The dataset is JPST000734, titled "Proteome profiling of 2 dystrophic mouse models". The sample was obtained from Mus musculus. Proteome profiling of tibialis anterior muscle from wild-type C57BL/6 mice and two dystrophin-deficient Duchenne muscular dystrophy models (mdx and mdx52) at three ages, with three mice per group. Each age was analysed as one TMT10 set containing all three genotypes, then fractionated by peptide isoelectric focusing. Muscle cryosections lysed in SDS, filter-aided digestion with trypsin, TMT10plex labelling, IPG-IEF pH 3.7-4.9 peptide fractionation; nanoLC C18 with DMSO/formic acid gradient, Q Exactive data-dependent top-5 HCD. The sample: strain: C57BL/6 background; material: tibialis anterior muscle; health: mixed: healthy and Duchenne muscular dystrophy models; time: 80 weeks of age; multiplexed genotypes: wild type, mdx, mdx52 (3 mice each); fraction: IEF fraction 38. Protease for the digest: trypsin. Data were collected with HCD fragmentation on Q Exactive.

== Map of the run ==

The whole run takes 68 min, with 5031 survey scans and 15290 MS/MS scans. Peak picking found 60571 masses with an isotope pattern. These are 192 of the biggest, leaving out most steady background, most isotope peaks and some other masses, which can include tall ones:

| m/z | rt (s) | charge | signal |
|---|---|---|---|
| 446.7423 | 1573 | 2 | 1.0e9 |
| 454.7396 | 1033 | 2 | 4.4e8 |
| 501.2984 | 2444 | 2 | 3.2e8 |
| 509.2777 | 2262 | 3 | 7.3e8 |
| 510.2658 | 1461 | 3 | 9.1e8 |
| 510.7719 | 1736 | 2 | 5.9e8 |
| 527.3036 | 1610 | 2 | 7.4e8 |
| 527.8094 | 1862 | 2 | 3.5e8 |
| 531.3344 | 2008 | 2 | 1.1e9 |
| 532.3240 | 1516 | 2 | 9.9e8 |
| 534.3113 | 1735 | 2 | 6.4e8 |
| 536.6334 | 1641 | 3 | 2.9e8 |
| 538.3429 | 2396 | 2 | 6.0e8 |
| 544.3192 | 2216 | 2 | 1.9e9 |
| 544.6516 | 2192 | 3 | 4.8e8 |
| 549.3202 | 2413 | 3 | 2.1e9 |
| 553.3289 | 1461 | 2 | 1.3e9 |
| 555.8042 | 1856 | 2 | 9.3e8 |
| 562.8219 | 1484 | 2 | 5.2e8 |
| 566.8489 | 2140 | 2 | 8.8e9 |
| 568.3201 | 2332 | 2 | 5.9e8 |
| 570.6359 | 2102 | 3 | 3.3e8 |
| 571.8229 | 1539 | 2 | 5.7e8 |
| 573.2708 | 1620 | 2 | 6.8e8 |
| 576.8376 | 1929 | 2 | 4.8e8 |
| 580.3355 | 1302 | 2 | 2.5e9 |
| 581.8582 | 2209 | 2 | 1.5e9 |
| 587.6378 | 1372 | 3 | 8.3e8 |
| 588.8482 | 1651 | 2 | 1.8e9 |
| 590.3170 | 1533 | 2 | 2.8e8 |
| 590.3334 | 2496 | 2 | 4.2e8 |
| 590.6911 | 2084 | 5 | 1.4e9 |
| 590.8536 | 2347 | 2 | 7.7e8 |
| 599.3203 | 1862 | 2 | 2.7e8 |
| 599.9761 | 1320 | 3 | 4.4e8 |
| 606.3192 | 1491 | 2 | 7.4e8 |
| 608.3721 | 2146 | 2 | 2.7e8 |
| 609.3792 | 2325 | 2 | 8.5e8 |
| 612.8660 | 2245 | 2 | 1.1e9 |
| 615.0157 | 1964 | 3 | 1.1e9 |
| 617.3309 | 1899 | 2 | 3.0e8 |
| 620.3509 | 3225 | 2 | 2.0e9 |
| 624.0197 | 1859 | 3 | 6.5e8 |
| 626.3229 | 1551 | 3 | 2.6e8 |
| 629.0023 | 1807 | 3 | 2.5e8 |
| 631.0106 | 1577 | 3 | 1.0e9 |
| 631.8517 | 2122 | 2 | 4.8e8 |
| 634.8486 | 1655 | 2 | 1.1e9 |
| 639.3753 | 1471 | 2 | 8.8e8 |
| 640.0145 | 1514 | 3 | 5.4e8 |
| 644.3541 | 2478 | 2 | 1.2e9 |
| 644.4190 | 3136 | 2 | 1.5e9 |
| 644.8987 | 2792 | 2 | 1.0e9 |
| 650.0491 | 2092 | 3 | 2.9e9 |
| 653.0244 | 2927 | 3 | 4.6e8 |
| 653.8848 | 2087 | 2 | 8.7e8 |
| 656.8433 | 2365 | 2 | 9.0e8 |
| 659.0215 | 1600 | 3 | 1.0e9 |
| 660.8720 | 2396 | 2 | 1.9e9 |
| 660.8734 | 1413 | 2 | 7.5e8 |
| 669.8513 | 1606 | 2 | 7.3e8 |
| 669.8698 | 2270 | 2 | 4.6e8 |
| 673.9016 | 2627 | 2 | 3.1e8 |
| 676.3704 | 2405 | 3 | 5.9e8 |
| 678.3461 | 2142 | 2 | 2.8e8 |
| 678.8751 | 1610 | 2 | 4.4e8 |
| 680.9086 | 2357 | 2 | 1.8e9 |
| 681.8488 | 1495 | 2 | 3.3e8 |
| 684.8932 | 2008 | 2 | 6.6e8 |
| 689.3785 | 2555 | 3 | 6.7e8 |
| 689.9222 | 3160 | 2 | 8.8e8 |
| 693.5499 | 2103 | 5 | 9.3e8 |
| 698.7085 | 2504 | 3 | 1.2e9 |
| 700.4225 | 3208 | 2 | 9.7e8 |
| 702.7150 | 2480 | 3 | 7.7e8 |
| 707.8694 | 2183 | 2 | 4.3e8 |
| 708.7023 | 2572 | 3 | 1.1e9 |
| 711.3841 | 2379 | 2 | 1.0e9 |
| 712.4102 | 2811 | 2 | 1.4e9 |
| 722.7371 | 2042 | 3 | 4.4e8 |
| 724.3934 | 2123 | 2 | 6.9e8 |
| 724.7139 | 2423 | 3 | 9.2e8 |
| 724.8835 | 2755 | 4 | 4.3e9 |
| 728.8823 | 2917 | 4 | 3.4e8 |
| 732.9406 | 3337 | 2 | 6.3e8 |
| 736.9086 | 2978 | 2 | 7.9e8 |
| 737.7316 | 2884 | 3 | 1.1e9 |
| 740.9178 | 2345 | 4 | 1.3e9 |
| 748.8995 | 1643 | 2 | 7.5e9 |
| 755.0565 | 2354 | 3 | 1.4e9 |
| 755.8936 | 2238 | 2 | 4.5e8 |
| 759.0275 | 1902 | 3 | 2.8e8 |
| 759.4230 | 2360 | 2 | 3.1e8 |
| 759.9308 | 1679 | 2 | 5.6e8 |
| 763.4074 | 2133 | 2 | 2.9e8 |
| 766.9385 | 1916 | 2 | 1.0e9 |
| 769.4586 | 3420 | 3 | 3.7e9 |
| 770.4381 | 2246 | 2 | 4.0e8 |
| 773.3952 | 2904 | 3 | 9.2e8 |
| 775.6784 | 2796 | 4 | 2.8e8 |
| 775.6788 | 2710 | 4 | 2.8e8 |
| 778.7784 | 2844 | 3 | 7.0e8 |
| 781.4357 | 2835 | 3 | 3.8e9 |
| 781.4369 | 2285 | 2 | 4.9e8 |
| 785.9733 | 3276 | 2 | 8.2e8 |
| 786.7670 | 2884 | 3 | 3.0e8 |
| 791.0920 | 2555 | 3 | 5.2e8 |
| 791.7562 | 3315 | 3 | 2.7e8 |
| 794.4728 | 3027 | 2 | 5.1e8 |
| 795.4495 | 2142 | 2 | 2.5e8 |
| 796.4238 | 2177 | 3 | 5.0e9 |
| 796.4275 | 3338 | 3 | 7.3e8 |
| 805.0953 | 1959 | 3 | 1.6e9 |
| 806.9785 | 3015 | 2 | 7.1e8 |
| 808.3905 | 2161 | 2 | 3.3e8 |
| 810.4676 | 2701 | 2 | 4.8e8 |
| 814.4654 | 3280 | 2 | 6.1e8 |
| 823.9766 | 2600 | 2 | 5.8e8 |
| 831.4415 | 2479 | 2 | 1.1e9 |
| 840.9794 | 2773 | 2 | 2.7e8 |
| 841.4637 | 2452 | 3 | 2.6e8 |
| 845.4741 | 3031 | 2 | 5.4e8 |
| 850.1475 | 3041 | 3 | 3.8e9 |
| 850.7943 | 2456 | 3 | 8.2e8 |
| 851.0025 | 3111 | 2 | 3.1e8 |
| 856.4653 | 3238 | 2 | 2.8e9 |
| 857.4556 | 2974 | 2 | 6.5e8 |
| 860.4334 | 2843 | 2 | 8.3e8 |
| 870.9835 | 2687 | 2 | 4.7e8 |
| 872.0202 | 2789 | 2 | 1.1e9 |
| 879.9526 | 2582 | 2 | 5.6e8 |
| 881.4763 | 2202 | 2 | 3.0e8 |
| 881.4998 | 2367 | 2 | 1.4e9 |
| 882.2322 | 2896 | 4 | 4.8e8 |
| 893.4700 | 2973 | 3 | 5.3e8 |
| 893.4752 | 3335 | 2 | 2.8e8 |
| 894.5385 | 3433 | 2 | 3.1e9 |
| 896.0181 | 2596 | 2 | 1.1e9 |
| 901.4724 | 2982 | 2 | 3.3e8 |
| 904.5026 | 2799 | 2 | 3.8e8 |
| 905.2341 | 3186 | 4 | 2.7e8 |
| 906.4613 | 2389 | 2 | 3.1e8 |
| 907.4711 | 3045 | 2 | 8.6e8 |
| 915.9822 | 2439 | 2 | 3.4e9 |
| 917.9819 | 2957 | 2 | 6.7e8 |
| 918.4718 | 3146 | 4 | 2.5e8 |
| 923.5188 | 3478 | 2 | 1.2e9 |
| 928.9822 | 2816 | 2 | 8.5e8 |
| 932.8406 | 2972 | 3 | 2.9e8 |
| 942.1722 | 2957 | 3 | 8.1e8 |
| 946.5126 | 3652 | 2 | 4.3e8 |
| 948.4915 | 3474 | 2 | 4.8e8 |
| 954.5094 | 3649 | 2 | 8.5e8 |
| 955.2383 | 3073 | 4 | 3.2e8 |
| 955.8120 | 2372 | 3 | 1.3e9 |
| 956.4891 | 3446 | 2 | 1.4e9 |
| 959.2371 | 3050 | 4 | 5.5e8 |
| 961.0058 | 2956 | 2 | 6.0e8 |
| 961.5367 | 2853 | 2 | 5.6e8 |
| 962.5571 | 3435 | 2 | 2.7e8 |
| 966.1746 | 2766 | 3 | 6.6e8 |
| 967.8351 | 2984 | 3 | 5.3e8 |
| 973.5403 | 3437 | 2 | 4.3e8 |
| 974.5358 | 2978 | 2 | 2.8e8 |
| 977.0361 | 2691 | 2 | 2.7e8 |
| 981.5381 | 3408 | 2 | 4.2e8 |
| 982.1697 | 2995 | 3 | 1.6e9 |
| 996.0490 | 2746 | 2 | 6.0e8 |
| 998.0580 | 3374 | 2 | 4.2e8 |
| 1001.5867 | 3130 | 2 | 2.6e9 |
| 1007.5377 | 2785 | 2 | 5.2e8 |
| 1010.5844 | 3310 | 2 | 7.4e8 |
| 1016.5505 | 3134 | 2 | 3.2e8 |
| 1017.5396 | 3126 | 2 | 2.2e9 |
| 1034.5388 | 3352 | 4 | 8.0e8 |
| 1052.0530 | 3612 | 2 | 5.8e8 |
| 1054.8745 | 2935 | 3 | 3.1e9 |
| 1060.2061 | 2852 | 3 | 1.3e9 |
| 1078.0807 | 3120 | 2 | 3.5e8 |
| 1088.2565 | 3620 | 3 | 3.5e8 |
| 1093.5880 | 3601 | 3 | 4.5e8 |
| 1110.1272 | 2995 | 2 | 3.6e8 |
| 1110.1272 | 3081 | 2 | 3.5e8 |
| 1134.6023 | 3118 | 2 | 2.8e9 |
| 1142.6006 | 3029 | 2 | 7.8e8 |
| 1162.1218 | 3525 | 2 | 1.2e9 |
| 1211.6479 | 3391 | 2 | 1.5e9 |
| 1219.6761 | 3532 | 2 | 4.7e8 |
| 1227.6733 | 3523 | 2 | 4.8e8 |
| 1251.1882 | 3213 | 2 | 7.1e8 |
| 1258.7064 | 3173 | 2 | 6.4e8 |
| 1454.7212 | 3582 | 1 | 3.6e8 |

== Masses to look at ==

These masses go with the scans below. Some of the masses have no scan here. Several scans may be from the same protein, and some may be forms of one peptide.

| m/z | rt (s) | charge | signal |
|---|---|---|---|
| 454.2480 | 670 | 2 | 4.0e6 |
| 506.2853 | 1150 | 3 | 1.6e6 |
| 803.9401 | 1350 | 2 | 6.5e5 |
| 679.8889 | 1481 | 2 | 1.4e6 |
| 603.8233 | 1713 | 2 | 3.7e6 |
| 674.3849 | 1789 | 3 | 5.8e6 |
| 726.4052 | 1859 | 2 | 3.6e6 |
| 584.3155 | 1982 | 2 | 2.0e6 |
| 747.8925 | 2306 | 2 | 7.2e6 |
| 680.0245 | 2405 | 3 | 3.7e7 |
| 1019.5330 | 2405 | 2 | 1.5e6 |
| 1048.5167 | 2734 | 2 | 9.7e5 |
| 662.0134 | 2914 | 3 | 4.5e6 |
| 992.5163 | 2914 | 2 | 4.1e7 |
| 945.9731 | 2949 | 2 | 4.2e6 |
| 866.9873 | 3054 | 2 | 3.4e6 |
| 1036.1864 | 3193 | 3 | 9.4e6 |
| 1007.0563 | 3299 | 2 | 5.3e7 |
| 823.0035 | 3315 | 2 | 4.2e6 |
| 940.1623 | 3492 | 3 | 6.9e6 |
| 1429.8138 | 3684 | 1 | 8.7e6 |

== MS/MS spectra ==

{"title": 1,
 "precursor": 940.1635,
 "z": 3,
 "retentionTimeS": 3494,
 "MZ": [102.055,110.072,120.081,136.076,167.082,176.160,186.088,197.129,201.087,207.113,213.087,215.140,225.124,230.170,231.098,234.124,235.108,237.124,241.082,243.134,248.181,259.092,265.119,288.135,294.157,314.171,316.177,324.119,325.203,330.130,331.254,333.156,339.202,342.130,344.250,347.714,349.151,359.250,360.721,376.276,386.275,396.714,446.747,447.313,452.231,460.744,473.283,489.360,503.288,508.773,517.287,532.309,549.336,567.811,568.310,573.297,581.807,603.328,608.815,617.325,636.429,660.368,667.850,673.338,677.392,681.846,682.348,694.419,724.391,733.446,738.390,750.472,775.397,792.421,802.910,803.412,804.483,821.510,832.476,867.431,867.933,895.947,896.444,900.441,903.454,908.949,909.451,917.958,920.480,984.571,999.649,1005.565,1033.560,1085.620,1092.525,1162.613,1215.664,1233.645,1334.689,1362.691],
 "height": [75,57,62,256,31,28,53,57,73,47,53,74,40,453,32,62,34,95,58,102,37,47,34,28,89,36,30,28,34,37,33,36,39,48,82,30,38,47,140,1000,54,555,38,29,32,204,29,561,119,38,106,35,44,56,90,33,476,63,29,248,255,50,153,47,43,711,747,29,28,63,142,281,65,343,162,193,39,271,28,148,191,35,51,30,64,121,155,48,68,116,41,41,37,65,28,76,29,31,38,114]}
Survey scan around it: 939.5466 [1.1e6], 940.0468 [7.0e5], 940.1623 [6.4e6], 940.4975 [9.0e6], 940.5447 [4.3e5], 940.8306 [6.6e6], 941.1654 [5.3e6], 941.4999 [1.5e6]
Peaks accounted for: 376.276 = y1; 489.360 = y2; 636.429 = y3; 750.472 = y4; 821.510 = y5; 984.571 = y6; 1085.620 = y7; 386.275 = b1; 549.336 = b2; 677.392 = b3; 339.202 = b3++; 792.421 = b4; 396.714 = b4++; 920.480 = b5; 460.744 = b5++; 1033.560 = b6; 517.287 = b6++; 1162.613 = b7; 581.807 = b7++; 1233.645 = b8; 617.325 = b8++; 1362.691 = b9; 681.846 = b9++; 738.390 = b10++; 802.910 = b11++; 867.431 = b12++; 917.958 = b13++; 359.250 = y1-NH3; 733.446 = y4-NH3; 804.483 = y5-NH3; 532.309 = b2-NH3; 660.368 = b3-NH3; 775.397 = b4-NH3; 903.454 = b5-NH3; 452.231 = b5-NH3++; 508.773 = b6-NH3++; 573.297 = b7-NH3++; 608.815 = b8-NH3++; 673.338 = b9-NH3++; 908.949 = b13-H2O++; 909.451 = b13-NH3++; 1005.565 = a6; 1334.689 = a9; 186.088 = int. AN; 201.087 = int. EA; 207.113 = int. YA-CO; 213.087 = int. ET-H2O; 215.140 = int. LE-CO; 225.124 = int. LE-H2O; 231.098 = int. ET; 235.108 = int. YA; 237.124 = int. TY-CO; 241.082 = int. EE-H2O; 243.134 = int. LE; 259.092 = int. EE; 265.119 = int. TY; 314.171 = int. LEA; 330.130 = int. EAE; 333.156 = int. ANF; 349.151 = int. YAN; 102.055 = imm E; 120.081 = imm F; 136.076 = imm Y; 230.170 = cleaved tag; 682.348 = b9++ isotope; 803.412 = b11++ isotope; 867.933 = b12++ isotope
Leading candidate: [TMT6plex]-RYQDQLEAEIEETYANFIK[TMT6plex], 99%

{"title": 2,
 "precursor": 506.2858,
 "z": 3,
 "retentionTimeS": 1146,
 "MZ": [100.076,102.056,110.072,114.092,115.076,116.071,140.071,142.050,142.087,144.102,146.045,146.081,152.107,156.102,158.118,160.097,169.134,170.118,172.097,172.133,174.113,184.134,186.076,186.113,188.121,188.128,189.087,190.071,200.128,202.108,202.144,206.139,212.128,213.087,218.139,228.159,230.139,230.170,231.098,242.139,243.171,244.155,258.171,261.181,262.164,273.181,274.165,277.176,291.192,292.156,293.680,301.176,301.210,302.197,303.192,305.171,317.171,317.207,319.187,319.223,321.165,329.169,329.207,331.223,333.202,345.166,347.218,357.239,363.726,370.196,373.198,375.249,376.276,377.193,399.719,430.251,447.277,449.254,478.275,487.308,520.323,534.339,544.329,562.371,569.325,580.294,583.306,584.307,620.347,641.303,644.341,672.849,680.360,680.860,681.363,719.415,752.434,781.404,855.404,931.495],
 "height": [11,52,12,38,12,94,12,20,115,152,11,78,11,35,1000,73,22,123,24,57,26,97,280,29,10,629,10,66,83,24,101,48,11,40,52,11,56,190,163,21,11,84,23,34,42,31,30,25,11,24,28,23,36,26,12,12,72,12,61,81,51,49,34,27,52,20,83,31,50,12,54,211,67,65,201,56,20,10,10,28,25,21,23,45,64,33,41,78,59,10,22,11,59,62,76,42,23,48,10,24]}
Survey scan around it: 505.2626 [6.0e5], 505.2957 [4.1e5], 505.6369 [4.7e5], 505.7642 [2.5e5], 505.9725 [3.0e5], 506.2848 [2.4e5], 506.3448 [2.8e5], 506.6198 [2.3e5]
Peaks accounted for: 376.276 = y1; 620.347 = y3; 719.415 = y4; 931.495 = y6; 301.210 = b1; 430.251 = b2; 293.680 = b3++; 399.719 = b5++; 449.254 = b6++; 487.308 = y2-H2O; 244.155 = y2-H2O++; 569.325 = b3-NH3; 333.202 = b4-H2O++; 781.404 = b5-NH3; 102.056 = imm E; 230.170 = cleaved tag
Leading candidate: [TMT6plex]-AERPDVDEK[TMT6plex], 90%

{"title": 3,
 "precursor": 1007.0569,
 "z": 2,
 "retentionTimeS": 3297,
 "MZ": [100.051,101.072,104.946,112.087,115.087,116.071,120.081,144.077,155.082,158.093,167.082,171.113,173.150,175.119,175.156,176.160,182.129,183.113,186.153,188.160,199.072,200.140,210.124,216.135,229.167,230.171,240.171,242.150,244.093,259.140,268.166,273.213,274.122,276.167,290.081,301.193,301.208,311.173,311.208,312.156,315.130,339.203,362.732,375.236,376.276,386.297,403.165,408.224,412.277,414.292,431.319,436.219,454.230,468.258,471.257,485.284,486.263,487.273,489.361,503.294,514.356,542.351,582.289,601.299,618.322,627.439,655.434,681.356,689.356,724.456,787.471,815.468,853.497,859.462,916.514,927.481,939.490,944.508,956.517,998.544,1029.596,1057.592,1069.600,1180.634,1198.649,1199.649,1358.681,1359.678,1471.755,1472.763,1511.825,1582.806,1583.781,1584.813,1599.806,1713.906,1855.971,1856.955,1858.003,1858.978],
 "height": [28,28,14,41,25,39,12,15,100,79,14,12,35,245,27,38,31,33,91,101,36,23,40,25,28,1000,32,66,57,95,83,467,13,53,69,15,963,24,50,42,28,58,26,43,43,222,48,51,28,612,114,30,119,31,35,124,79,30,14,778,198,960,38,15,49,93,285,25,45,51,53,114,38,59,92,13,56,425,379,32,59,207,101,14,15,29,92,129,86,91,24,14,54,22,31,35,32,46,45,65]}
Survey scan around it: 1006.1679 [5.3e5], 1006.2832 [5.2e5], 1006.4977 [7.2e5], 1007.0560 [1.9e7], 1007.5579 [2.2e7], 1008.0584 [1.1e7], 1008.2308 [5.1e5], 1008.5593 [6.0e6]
Peaks accounted for: 175.119 = y1; 276.167 = y2; 375.236 = y3; 503.294 = y4; 618.322 = y5; 689.356 = y6; 859.462 = y8; 956.517 = y9; 1069.600 = y10; 1198.649 = y11; 1358.681 = y12; 1471.755 = y13; 1599.806 = y14; 301.208 = b1; 414.292 = b2; 542.351 = b3; 655.434 = b4; 815.468 = b5; 944.508 = b6; 1057.592 = b7; 158.093 = y1-NH3; 259.140 = y2-NH3; 485.284 = y4-H2O; 486.263 = y4-NH3; 601.299 = y5-NH3; 939.490 = y9-NH3; 1180.634 = y11-H2O; 927.481 = b6-NH3; 273.213 = a1; 386.297 = a2; 514.356 = a3; 627.439 = a4; 787.471 = a5; 916.514 = a6; 1029.596 = a7; 998.544 = precursor-NH3++; 155.082 = int. PG; 171.113 = int. GL; 242.150 = int. LQ; 244.093 = int. DQ; 268.166 = int. LPG; 274.122 = int. IC[Carbamidomethyl]; 290.081 = int. C[Carbamidomethyl]E; 315.130 = int. ADQ; 339.203 = int. PGLA; 403.165 = int. IC[Carbamidomethyl]E; 454.230 = int. PGLAD; 582.289 = int. PGLADQ; 101.072 = imm Q; 112.087 = imm R-NH3; 230.171 = cleaved tag; 1359.678 = y12 isotope; 1472.763 = y13 isotope
Leading candidate: [TMT6plex]-ALQIC[Carbamidomethyl]ELPGLADQVTR, 99%

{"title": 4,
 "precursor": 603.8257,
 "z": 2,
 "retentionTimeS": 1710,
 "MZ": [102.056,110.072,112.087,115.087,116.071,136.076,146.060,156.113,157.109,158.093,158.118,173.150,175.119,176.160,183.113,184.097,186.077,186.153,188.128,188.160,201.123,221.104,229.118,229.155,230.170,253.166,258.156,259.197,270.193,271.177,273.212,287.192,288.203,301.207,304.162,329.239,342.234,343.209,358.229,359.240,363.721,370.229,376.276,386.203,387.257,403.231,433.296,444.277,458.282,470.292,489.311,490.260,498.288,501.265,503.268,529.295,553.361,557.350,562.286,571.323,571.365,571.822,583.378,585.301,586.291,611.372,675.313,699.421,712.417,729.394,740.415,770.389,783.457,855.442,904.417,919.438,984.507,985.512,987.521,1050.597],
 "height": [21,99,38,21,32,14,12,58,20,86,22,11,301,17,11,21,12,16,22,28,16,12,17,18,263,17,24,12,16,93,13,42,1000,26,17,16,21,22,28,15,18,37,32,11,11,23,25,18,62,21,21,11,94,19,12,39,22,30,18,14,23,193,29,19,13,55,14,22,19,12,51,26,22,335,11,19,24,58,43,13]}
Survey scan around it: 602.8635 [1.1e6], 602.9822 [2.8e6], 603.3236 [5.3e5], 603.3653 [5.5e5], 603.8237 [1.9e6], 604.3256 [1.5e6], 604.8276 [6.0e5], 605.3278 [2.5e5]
Peaks accounted for: 175.119 = y1; 288.203 = y2; 403.231 = y3; 287.192 = b1; 562.286 = b3; 919.438 = b6; 157.109 = y1-H2O; 158.093 = y1-NH3; 270.193 = y2-H2O; 271.177 = y2-NH3; 386.203 = y3-NH3; 370.229 = b2-CH4SO; 498.288 = b3-CH4SO; 611.372 = b4-CH4SO; 740.415 = b5-CH4SO; 855.442 = b6-CH4SO; 259.197 = a1; 571.822 = precursor-CH4SO++; 102.056 = imm E; 112.087 = imm R-NH3; 230.170 = cleaved tag
Leading candidate: [TMT6plex]-GM[Oxidation]QLEDLR, 40%

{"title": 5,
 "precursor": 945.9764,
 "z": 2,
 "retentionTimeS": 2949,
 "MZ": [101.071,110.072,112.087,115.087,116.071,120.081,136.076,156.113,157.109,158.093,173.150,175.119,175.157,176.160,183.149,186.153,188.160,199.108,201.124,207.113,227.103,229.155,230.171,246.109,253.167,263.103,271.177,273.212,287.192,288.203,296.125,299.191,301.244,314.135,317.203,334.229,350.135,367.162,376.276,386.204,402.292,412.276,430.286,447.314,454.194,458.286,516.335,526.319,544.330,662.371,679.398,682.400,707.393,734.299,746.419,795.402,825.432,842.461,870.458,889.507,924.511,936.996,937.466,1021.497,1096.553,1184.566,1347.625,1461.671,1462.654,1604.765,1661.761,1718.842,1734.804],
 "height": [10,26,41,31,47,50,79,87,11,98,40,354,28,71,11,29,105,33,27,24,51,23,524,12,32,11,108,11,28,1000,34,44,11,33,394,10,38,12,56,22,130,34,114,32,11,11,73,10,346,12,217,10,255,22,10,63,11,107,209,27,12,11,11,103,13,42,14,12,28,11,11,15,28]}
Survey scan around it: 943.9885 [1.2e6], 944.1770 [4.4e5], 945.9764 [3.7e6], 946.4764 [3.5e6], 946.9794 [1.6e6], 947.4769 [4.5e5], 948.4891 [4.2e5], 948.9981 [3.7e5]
Peaks accounted for: 175.119 = y1; 288.203 = y2; 795.402 = y7; 1021.497 = y9; 1184.566 = y10; 1347.625 = y11; 1461.671 = y12; 317.203 = b1; 430.286 = b2; 544.330 = b3; 707.393 = b4; 870.458 = b5; 1096.553 = b7; 157.109 = y1-H2O; 158.093 = y1-NH3; 271.177 = y2-NH3; 386.204 = y3-NH3; 412.276 = b2-H2O; 526.319 = b3-H2O; 402.292 = a2; 516.335 = a3; 679.398 = a4; 842.461 = a5; 937.466 = precursor-NH3++; 199.108 = int. PE-CO; 227.103 = int. PE; 246.109 = int. SAS; 263.103 = int. FD; 296.125 = int. PES-H2O; 314.135 = int. PES; 350.135 = int. SFD; 112.087 = imm R-NH3; 120.081 = imm F; 136.076 = imm Y; 230.171 = cleaved tag
Leading candidate: [TMT6plex]-SINYYPESASFDLR, 99%

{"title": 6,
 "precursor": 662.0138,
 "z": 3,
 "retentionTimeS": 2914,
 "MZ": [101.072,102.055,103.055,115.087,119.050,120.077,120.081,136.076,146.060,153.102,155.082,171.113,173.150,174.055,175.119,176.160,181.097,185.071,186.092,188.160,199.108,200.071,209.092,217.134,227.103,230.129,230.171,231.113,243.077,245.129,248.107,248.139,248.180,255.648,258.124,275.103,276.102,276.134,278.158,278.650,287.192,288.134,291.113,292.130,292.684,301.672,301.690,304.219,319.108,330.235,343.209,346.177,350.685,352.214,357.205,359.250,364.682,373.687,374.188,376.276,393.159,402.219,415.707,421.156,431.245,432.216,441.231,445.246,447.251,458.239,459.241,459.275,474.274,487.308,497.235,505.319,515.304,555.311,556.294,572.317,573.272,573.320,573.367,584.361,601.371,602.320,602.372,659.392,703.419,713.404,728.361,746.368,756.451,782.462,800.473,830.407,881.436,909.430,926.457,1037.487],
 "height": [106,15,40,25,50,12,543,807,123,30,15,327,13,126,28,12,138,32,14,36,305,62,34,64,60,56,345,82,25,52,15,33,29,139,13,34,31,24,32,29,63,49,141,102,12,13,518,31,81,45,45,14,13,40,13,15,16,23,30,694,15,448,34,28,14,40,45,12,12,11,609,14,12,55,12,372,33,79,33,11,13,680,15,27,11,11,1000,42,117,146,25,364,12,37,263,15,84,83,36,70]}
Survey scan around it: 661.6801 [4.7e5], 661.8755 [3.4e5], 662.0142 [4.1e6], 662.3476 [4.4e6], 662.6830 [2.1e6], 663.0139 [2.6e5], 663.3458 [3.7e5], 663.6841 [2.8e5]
Peaks accounted for: 376.276 = y1; 505.319 = y2; 602.372 = y3; 301.690 = y3++; 703.419 = y4; 352.214 = y4++; 800.473 = y5; 474.274 = y6++; 287.192 = b1; 402.219 = b2; 459.241 = b3; 556.294 = b4; 746.368 = b5; 909.430 = b6; 1037.487 = b7; 359.250 = y1-NH3; 487.308 = y2-H2O; 584.361 = y3-H2O; 292.684 = y3-H2O++; 343.209 = y4-H2O++; 782.462 = y5-H2O; 441.231 = b3-H2O; 728.361 = b5-H2O; 431.245 = a3; 881.436 = a6; 155.082 = int. GP; 171.113 = int. PT-CO; 181.097 = int. PT-H2O; 199.108 = int. PT; 209.092 = int. PE-H2O; 217.134 = int. FP-CO; 227.103 = int. PE; 245.129 = int. FP; 248.139 = int. QF-CO; 276.134 = int. QF; 288.134 = int. PW[Trp->Kynurenin]; 292.130 = int. YQ; 346.177 = int. FPT; 101.072 = imm Q; 102.055 = imm E; 120.081 = imm F; 136.076 = imm Y; 230.171 = cleaved tag
Leading candidate: [TMT6plex]-GDGPW[Trp->Kynurenin]YQFPTPEK[TMT6plex], 90%

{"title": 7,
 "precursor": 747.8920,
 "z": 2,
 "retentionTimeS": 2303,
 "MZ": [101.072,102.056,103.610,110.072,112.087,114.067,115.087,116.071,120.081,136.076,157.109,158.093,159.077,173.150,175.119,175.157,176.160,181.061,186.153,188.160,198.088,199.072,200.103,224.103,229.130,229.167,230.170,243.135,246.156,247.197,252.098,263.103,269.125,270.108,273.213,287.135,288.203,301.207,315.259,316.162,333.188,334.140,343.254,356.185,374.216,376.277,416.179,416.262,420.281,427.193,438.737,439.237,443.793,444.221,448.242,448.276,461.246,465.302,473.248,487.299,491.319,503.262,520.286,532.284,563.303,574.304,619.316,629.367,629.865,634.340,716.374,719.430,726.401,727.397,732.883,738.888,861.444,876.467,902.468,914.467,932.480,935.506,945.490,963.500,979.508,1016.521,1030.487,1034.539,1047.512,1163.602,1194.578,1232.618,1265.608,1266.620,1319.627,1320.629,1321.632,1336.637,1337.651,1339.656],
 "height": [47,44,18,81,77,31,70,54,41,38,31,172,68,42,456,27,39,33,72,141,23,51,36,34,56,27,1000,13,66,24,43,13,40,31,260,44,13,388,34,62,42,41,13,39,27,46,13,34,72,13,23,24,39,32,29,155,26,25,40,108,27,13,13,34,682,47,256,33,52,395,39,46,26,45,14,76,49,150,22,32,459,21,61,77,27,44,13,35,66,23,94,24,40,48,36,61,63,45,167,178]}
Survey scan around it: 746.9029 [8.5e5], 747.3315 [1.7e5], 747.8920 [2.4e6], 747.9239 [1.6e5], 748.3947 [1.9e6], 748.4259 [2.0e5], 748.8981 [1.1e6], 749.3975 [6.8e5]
Peaks accounted for: 175.119 = y1; 246.156 = y2; 333.188 = y3; 461.246 = y4; 532.284 = y5; 619.316 = y6; 861.444 = y8; 932.480 = y9; 1047.512 = y10; 1194.578 = y11; 301.207 = b1; 448.276 = b2; 563.303 = b3; 634.340 = b4; 876.467 = b6; 963.500 = b7; 1034.539 = b8; 157.109 = y1-H2O; 158.093 = y1-NH3; 229.130 = y2-NH3; 316.162 = y3-NH3; 444.221 = y4-NH3; 914.467 = y9-H2O; 1030.487 = y10-NH3; 945.490 = b7-H2O; 1016.521 = b8-H2O; 273.213 = a1; 420.281 = a2; 935.506 = a7; 738.888 = precursor-H2O++; 159.077 = int. SA; 200.103 = int. AQ; 243.135 = int. IE; 263.103 = int. FD; 269.125 = int. SAQ-H2O; 287.135 = int. SAQ; 334.140 = int. FDA; 416.179 = int. ESAQ; 101.072 = imm Q; 102.056 = imm E; 112.087 = imm R-NH3; 120.081 = imm F; 230.170 = cleaved tag
Leading candidate: [TMT6plex]-AFDAIESAQSAR, 99%

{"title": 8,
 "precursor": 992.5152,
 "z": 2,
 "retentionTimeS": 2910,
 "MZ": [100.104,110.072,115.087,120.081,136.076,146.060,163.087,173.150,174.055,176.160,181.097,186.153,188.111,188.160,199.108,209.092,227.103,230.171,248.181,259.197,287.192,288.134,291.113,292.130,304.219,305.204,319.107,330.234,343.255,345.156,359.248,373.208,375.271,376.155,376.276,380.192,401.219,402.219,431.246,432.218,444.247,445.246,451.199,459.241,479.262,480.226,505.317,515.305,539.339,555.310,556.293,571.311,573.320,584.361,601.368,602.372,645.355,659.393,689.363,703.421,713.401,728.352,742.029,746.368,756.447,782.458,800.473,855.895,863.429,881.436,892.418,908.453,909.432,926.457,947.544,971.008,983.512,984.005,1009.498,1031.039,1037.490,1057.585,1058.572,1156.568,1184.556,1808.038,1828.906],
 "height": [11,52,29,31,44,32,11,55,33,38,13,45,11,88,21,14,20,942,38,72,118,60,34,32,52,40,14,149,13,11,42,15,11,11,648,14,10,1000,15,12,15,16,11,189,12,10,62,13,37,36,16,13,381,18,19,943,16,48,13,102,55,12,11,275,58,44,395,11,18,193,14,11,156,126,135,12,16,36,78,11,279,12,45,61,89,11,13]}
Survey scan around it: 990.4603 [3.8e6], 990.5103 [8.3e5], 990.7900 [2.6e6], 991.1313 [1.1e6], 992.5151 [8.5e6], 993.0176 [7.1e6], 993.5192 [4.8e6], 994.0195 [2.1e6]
Same neutral mass as scan 6, in a different charge state and at about the same time. Recurring here: scan 6's b5, b6, b7, y1, y2, y3, y4 and y5.
Peaks accounted for: 376.276 = y1; 505.317 = y2; 602.372 = y3; 703.421 = y4; 800.473 = y5; 947.544 = y6; 287.192 = b1; 402.219 = b2; 459.241 = b3; 556.293 = b4; 746.368 = b5; 909.432 = b6; 1037.490 = b7; 1184.556 = b8; 359.248 = y1-NH3; 584.361 = y3-H2O; 782.458 = y5-H2O; 1057.585 = y7-H2O; 1058.572 = y7-NH3; 728.352 = b5-H2O; 259.197 = a1; 431.246 = a3; 881.436 = a6; 1009.498 = a7; 1156.568 = a8; 983.512 = precursor-H2O++; 984.005 = precursor-NH3++; 181.097 = int. PT-H2O; 199.108 = int. PT; 209.092 = int. PE-H2O; 227.103 = int. PE; 288.134 = int. PW[Trp->Kynurenin]; 292.130 = int. YQ; 345.156 = int. GPW[Trp->Kynurenin]; 451.199 = int. PW[Trp->Kynurenin]Y; 120.081 = imm F; 136.076 = imm Y; 230.171 = cleaved tag
Leading candidate: [TMT6plex]-GDGPW[Trp->Kynurenin]YQFPTPEK[TMT6plex], 90%

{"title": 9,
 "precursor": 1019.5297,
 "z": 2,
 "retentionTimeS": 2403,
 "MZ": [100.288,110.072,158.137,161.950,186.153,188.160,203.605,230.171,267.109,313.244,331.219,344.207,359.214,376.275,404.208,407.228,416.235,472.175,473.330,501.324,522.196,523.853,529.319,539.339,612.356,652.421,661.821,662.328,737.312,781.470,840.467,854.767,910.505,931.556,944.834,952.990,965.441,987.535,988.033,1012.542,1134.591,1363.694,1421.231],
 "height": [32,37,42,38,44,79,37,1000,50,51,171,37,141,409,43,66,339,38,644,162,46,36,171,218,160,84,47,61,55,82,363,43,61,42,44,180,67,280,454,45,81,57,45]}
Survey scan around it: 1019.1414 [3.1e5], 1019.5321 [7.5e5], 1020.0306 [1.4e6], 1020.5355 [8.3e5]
Peaks accounted for: 376.275 = y1; 539.339 = y2; 652.421 = y3; 781.470 = y4; 910.505 = y5; 1134.591 = y7; 359.214 = b1; 416.235 = b2; 529.319 = b3; 612.356 = b4-CH4SO; 840.467 = b6-CH4SO; 331.219 = a1; 501.324 = a3; 987.535 = precursor-CH4SO++; 110.072 = imm H; 230.171 = cleaved tag; 988.033 = precursor-CH4SO++ isotope
Leading candidate: [TMT6plex]-EGLM[Oxidation]LDSHEELYK[TMT6plex], 99%

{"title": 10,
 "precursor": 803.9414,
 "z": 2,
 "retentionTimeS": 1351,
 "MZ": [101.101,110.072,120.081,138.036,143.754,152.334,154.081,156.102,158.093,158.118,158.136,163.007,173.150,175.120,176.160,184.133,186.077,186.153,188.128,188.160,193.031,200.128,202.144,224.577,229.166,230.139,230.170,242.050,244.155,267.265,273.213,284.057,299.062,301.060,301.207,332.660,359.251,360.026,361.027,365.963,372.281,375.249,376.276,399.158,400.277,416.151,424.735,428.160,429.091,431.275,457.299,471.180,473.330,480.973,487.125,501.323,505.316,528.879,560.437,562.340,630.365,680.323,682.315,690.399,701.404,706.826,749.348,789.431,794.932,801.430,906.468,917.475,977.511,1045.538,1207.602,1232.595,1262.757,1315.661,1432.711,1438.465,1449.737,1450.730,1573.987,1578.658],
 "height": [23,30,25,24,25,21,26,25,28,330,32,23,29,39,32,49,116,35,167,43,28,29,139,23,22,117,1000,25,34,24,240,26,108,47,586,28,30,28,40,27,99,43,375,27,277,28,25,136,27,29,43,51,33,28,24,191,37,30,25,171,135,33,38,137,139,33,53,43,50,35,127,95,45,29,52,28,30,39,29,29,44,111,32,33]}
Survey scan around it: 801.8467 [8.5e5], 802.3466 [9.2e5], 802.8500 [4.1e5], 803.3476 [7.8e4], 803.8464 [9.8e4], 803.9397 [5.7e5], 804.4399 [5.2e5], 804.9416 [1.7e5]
Peaks accounted for: 376.276 = y1; 505.316 = y2; 562.340 = y3; 690.399 = y4; 906.468 = y6; 977.511 = y7; 1207.602 = y9; 301.207 = b1; 400.277 = b2; 501.323 = b3; 630.365 = b4; 701.404 = b5; 917.475 = b7; 1045.538 = b8; 359.251 = y1-NH3; 801.430 = y5-H2O; 273.213 = a1; 372.281 = a2; 473.330 = a3; 794.932 = precursor-H2O++; 230.170 = cleaved tag
Leading candidate: [TMT6plex]-AVTEASEQGEK[TMT6plex], 99%

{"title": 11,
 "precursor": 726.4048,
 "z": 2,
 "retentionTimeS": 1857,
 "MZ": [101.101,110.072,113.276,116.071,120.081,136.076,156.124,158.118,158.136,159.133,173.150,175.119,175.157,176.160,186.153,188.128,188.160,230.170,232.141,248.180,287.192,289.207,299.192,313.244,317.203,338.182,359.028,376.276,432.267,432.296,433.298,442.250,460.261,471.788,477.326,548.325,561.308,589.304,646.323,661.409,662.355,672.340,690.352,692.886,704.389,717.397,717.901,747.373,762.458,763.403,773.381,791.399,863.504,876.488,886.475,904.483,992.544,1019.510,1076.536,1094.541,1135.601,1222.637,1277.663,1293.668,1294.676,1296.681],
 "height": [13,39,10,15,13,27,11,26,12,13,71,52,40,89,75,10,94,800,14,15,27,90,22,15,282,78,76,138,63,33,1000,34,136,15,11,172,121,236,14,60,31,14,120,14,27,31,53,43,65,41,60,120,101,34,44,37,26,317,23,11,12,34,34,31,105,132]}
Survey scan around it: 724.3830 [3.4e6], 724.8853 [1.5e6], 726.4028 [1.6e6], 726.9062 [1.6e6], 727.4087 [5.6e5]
Peaks accounted for: 376.276 = y1; 433.298 = y2; 548.325 = y3; 661.409 = y4; 762.458 = y5; 863.504 = y6; 992.544 = y7; 1135.601 = y8; 317.203 = b1; 460.261 = b2; 589.304 = b3; 690.352 = b4; 791.399 = b5; 904.483 = b6; 1019.510 = b7; 1076.536 = b8; 442.250 = b2-H2O; 672.340 = b4-H2O; 886.475 = b6-H2O; 289.207 = a1; 432.267 = a2; 561.308 = a3; 662.355 = a4; 763.403 = a5; 876.488 = a6; 717.397 = precursor-H2O++; 230.170 = cleaved tag; 717.901 = precursor-H2O++ isotope
Leading candidate: [TMT6plex]-SE[Methyl]ETTIDGK[TMT6plex], 90%

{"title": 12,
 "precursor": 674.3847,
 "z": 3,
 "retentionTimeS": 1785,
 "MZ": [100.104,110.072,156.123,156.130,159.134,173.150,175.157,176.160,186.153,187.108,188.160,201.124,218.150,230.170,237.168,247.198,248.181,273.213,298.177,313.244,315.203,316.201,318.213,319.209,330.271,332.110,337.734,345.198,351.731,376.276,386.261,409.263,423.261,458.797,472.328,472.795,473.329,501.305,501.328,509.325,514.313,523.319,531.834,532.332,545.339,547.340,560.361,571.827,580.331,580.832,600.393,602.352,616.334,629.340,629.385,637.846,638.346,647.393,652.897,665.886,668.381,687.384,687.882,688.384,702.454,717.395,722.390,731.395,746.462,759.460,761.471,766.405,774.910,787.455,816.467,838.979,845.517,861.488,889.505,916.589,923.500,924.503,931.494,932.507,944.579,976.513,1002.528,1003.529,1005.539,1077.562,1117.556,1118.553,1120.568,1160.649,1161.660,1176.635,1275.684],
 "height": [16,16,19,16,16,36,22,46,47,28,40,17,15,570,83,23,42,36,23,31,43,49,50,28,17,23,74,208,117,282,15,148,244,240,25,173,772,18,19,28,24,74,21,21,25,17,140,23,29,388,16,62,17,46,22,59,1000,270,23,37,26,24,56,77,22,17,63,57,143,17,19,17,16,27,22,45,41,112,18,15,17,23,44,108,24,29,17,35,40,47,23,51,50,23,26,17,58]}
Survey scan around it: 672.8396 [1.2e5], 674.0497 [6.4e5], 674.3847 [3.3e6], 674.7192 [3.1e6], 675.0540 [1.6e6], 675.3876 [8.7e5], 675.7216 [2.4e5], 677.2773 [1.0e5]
Peaks accounted for: 376.276 = y1; 473.329 = y2; 237.168 = y2++; 560.361 = y3; 647.393 = y4; 746.462 = y5; 861.488 = y6; 976.513 = y7; 1077.562 = y8; 1176.635 = y9; 838.979 = y11++; 345.198 = b1; 702.454 = b2; 351.731 = b2++; 845.517 = b3; 423.261 = b3++; 944.579 = b4; 472.795 = b4++; 523.319 = b5++; 1160.649 = b6; 580.832 = b6++; 1275.684 = b7; 638.346 = b7++; 687.882 = b8++; 731.395 = b9++; 774.910 = b10++; 629.385 = y4-H2O; 514.313 = b5-H2O++; 571.827 = b6-H2O++; 629.340 = b7-H2O++; 722.390 = b9-H2O++; 766.405 = b10-NH3++; 916.589 = a4; 668.381 = precursor-H2O+++; 187.108 = int. VS; 201.124 = int. VT; 332.110 = int. TDD; 600.393 = int. K[TMT6plex]E[Methyl]V; 230.170 = cleaved tag; 688.384 = b8++ isotope; 1161.660 = b6 isotope
Leading candidate: [TMT6plex]-DK[TMT6plex]E[Methyl]VTDDVSSPK[TMT6plex], 90%

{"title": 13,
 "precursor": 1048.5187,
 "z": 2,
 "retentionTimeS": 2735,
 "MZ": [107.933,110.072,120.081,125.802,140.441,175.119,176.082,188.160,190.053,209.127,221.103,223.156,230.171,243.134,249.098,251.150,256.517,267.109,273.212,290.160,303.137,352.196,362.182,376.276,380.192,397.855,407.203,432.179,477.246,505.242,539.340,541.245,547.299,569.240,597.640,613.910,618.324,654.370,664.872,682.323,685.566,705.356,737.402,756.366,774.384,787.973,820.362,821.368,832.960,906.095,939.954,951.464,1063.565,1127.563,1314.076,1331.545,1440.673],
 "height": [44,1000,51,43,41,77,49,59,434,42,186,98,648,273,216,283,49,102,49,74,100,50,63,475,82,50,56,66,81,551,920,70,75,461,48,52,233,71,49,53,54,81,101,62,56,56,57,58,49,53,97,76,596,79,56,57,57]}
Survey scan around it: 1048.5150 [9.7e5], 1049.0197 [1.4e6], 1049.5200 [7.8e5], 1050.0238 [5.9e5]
Peaks accounted for: 376.276 = y1; 539.340 = y2; 654.370 = y3; 1127.563 = y7; 190.053 = b1; 303.137 = b2; 432.179 = b3; 569.240 = b4; 682.323 = b5; 737.402 = y4-CH4SO; 1063.565 = y7-CH4SO; 505.242 = b4-CH4SO; 618.324 = b5-CH4SO; 705.356 = b6-CH4SO; 951.464 = b8-H2O; 541.245 = a4; 223.156 = int. HL-CO; 243.134 = int. LE; 249.098 = int. EH-H2O; 251.150 = int. HL; 267.109 = int. EH; 362.182 = int. LEH-H2O; 380.192 = int. LEH; 110.072 = imm H; 230.171 = cleaved tag
Leading candidate: [Acetyl]-M[Oxidation]LEHLSSLPTQM[Oxidation]DYK[TMT6plex], 99%

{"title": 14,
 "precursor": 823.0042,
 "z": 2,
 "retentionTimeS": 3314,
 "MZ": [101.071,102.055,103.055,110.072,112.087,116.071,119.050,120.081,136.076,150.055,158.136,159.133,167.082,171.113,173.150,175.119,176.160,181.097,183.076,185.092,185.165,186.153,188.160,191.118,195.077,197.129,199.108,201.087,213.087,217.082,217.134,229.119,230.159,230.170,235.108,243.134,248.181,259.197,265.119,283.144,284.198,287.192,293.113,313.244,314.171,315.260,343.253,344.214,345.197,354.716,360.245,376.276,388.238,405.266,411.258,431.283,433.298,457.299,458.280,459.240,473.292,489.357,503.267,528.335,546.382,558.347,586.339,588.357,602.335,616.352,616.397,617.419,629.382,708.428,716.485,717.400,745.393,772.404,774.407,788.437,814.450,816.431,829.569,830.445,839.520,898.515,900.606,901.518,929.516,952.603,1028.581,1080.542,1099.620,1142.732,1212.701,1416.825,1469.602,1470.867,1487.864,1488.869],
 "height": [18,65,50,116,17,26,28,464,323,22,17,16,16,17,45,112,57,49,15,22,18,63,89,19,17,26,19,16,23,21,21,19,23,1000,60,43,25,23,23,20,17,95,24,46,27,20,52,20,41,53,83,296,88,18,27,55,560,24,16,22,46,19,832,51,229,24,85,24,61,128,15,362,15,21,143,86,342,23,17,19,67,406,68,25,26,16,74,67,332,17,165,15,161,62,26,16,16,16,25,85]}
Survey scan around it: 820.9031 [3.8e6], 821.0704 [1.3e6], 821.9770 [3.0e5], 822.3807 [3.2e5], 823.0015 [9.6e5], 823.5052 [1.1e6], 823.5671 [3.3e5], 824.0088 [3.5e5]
Peaks accounted for: 376.276 = y1; 433.298 = y2; 546.382 = y3; 617.419 = y4; 716.485 = y5; 829.569 = y6; 900.606 = y7; 1142.732 = y9; 629.382 = y10++; 287.192 = b1; 388.238 = b2; 503.267 = b3; 616.352 = b4; 745.393 = b5; 816.431 = b6; 929.516 = b7; 1028.581 = b8; 1099.620 = b9; 1212.701 = b10; 259.197 = a1; 360.245 = a2; 588.357 = a4; 717.400 = a5; 788.437 = a6; 901.518 = a7; 171.113 = int. VA; 183.076 = int. EA-H2O; 201.087 = int. EA; 217.082 = int. TD; 229.119 = int. DL; 243.134 = int. LE; 284.198 = int. ALV; 314.171 = int. LEA; 102.055 = imm E; 230.170 = cleaved tag
Leading candidate: [TMT6plex]-GTDLEALVAIGK[TMT6plex], 99%

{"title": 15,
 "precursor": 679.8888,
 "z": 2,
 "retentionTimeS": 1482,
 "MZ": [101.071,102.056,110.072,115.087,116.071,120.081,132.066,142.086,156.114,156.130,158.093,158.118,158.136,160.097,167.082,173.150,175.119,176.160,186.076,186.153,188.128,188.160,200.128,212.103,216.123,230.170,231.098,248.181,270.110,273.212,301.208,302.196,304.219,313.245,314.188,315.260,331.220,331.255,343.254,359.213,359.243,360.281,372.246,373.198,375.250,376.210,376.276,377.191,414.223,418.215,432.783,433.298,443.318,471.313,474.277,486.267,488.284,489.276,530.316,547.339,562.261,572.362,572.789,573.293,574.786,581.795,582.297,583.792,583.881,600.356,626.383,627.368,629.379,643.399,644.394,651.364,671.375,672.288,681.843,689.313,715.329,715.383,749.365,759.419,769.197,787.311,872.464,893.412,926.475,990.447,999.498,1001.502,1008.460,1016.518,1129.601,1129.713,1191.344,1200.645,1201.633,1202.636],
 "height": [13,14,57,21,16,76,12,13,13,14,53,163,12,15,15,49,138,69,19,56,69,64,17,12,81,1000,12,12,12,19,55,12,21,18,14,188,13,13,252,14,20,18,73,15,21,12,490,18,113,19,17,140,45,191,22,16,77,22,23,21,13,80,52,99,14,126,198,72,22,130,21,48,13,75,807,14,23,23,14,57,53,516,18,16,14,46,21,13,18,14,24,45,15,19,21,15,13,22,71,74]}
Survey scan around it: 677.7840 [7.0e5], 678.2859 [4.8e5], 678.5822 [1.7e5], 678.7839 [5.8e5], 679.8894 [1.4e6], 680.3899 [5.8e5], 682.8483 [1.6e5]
Peaks accounted for: 376.276 = y1; 433.298 = y2; 547.339 = y3; 644.394 = y4; 759.419 = y5; 1016.518 = y7; 343.254 = b1; 471.313 = b2; 600.356 = b3; 715.383 = b4; 926.475 = b6; 530.316 = y3-NH3; 626.383 = y4-H2O; 627.368 = y4-NH3; 314.188 = y4-NH3++; 999.498 = y7-NH3; 315.260 = a1; 443.318 = a2; 572.362 = a3; 671.375 = precursor-NH3++; 212.103 = int. PN; 101.071 = imm Q; 102.056 = imm E; 230.170 = cleaved tag
Leading candidate: [TMT6plex]-IQEDPNGK[TMT6plex], 99%

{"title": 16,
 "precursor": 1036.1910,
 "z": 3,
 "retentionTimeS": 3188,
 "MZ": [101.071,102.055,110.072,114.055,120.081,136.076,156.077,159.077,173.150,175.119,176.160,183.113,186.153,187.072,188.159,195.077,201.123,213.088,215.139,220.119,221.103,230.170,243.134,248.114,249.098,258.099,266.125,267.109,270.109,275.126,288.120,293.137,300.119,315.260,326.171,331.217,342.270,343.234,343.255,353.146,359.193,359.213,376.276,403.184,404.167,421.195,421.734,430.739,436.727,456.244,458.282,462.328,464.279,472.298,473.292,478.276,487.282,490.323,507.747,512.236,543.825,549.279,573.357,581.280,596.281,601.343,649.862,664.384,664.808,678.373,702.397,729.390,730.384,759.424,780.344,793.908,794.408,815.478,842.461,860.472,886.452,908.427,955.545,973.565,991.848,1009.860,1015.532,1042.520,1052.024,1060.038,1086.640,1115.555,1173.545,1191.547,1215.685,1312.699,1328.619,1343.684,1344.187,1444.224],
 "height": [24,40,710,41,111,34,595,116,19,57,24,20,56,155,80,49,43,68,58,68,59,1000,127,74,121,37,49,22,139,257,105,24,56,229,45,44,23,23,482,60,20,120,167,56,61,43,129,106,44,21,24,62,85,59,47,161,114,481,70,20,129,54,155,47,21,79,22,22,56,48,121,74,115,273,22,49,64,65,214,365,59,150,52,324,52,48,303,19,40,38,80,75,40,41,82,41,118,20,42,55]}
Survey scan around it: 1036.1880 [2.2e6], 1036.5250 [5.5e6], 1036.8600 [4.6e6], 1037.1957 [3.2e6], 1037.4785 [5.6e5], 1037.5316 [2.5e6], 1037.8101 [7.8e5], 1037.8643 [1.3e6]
Peaks accounted for: 156.077 = y1; 293.137 = y2; 421.195 = y3; 780.344 = y6; 343.255 = b1; 490.323 = b2; 759.424 = b5; 860.472 = b6; 973.565 = b7; 1086.640 = b8; 1215.685 = b9; 1343.684 = b22++; 275.126 = y2-H2O; 403.184 = y3-H2O; 404.167 = y3-NH3; 1328.619 = y11-CH4SO; 842.461 = b6-H2O; 955.545 = b7-H2O; 315.260 = a1; 462.328 = a2; 270.109 = int. PGD; 288.120 = int. ETG; 101.071 = imm Q; 102.055 = imm E; 110.072 = imm H; 120.081 = imm F; 230.170 = cleaved tag; 1344.187 = b22++ isotope
Leading candidate: [TMT6plex]-IFPGDTILETGEVIPPM[Oxidation]RDFPDQHH, 90%

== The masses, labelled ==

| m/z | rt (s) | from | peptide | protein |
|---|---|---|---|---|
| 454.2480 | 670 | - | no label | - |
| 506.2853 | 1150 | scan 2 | [TMT6plex]-AERPDVDEK[TMT6plex] | Dync1h1 |
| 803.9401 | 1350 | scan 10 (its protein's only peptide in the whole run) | [TMT6plex]-AVTEASEQGEK[TMT6plex] | Ehbp1 (rests on one peptide) |
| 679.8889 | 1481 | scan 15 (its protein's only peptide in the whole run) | [TMT6plex]-IQEDPNGK[TMT6plex] | Cadm3 (rests on one peptide) |
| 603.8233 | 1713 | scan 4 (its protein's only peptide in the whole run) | [TMT6plex]-GM[Oxidation]QLEDLR (only a guess) | Ikbkg, if the peptide is right (rests on one peptide) |
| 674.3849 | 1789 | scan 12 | [TMT6plex]-DK[TMT6plex]E[Methyl]VTDDVSSPK[TMT6plex] | Trdn |
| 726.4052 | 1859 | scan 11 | [TMT6plex]-SE[Methyl]ETTIDGK[TMT6plex] | Trdn |
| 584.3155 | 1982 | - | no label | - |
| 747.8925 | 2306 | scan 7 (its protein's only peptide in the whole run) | [TMT6plex]-AFDAIESAQSAR | Vps13c (rests on one peptide) |
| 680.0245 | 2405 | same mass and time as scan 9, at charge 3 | [TMT6plex]-EGLM[Oxidation]LDSHEELYK[TMT6plex] | Dync1h1 |
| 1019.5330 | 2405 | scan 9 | [TMT6plex]-EGLM[Oxidation]LDSHEELYK[TMT6plex] | Dync1h1 |
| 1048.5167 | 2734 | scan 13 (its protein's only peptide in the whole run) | [Acetyl]-M[Oxidation]LEHLSSLPTQM[Oxidation]DYK[TMT6plex] | Spcs1 (rests on one peptide) |
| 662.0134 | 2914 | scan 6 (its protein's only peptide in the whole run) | [TMT6plex]-GDGPW[Trp->Kynurenin]YQFPTPEK[TMT6plex] | Ndufb5 (rests on one peptide) |
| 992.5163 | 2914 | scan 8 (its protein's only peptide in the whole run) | [TMT6plex]-GDGPW[Trp->Kynurenin]YQFPTPEK[TMT6plex] | Ndufb5 (rests on one peptide) |
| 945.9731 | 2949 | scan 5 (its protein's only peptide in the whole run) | [TMT6plex]-SINYYPESASFDLR | Atp1b4 (rests on one peptide) |
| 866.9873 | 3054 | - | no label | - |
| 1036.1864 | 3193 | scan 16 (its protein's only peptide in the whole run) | [TMT6plex]-IFPGDTILETGEVIPPM[Oxidation]RDFPDQHH | Ndufb6 (rests on one peptide) |
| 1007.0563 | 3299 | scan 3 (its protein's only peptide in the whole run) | [TMT6plex]-ALQIC[Carbamidomethyl]ELPGLADQVTR | Mavs (rests on one peptide) |
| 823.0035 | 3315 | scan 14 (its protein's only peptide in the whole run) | [TMT6plex]-GTDLEALVAIGK[TMT6plex] | Nbas (rests on one peptide) |
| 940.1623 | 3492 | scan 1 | [TMT6plex]-RYQDQLEAEIEETYANFIK[TMT6plex] | Atl2 |
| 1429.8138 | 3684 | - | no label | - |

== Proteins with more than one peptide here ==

- Scans 2 and 9: 2 peptides of Cytoplasmic dynein 1 heavy chain 1 (Dync1h1, Q9JHU4). These scans cover residues 3038-3050 and 3717-3725 of its 4644 residues.
- Scans 11 and 12: 2 peptides of Triadin (Trdn, E9Q9K5). These scans cover residues 335-343 and 633-644 of its 693 residues.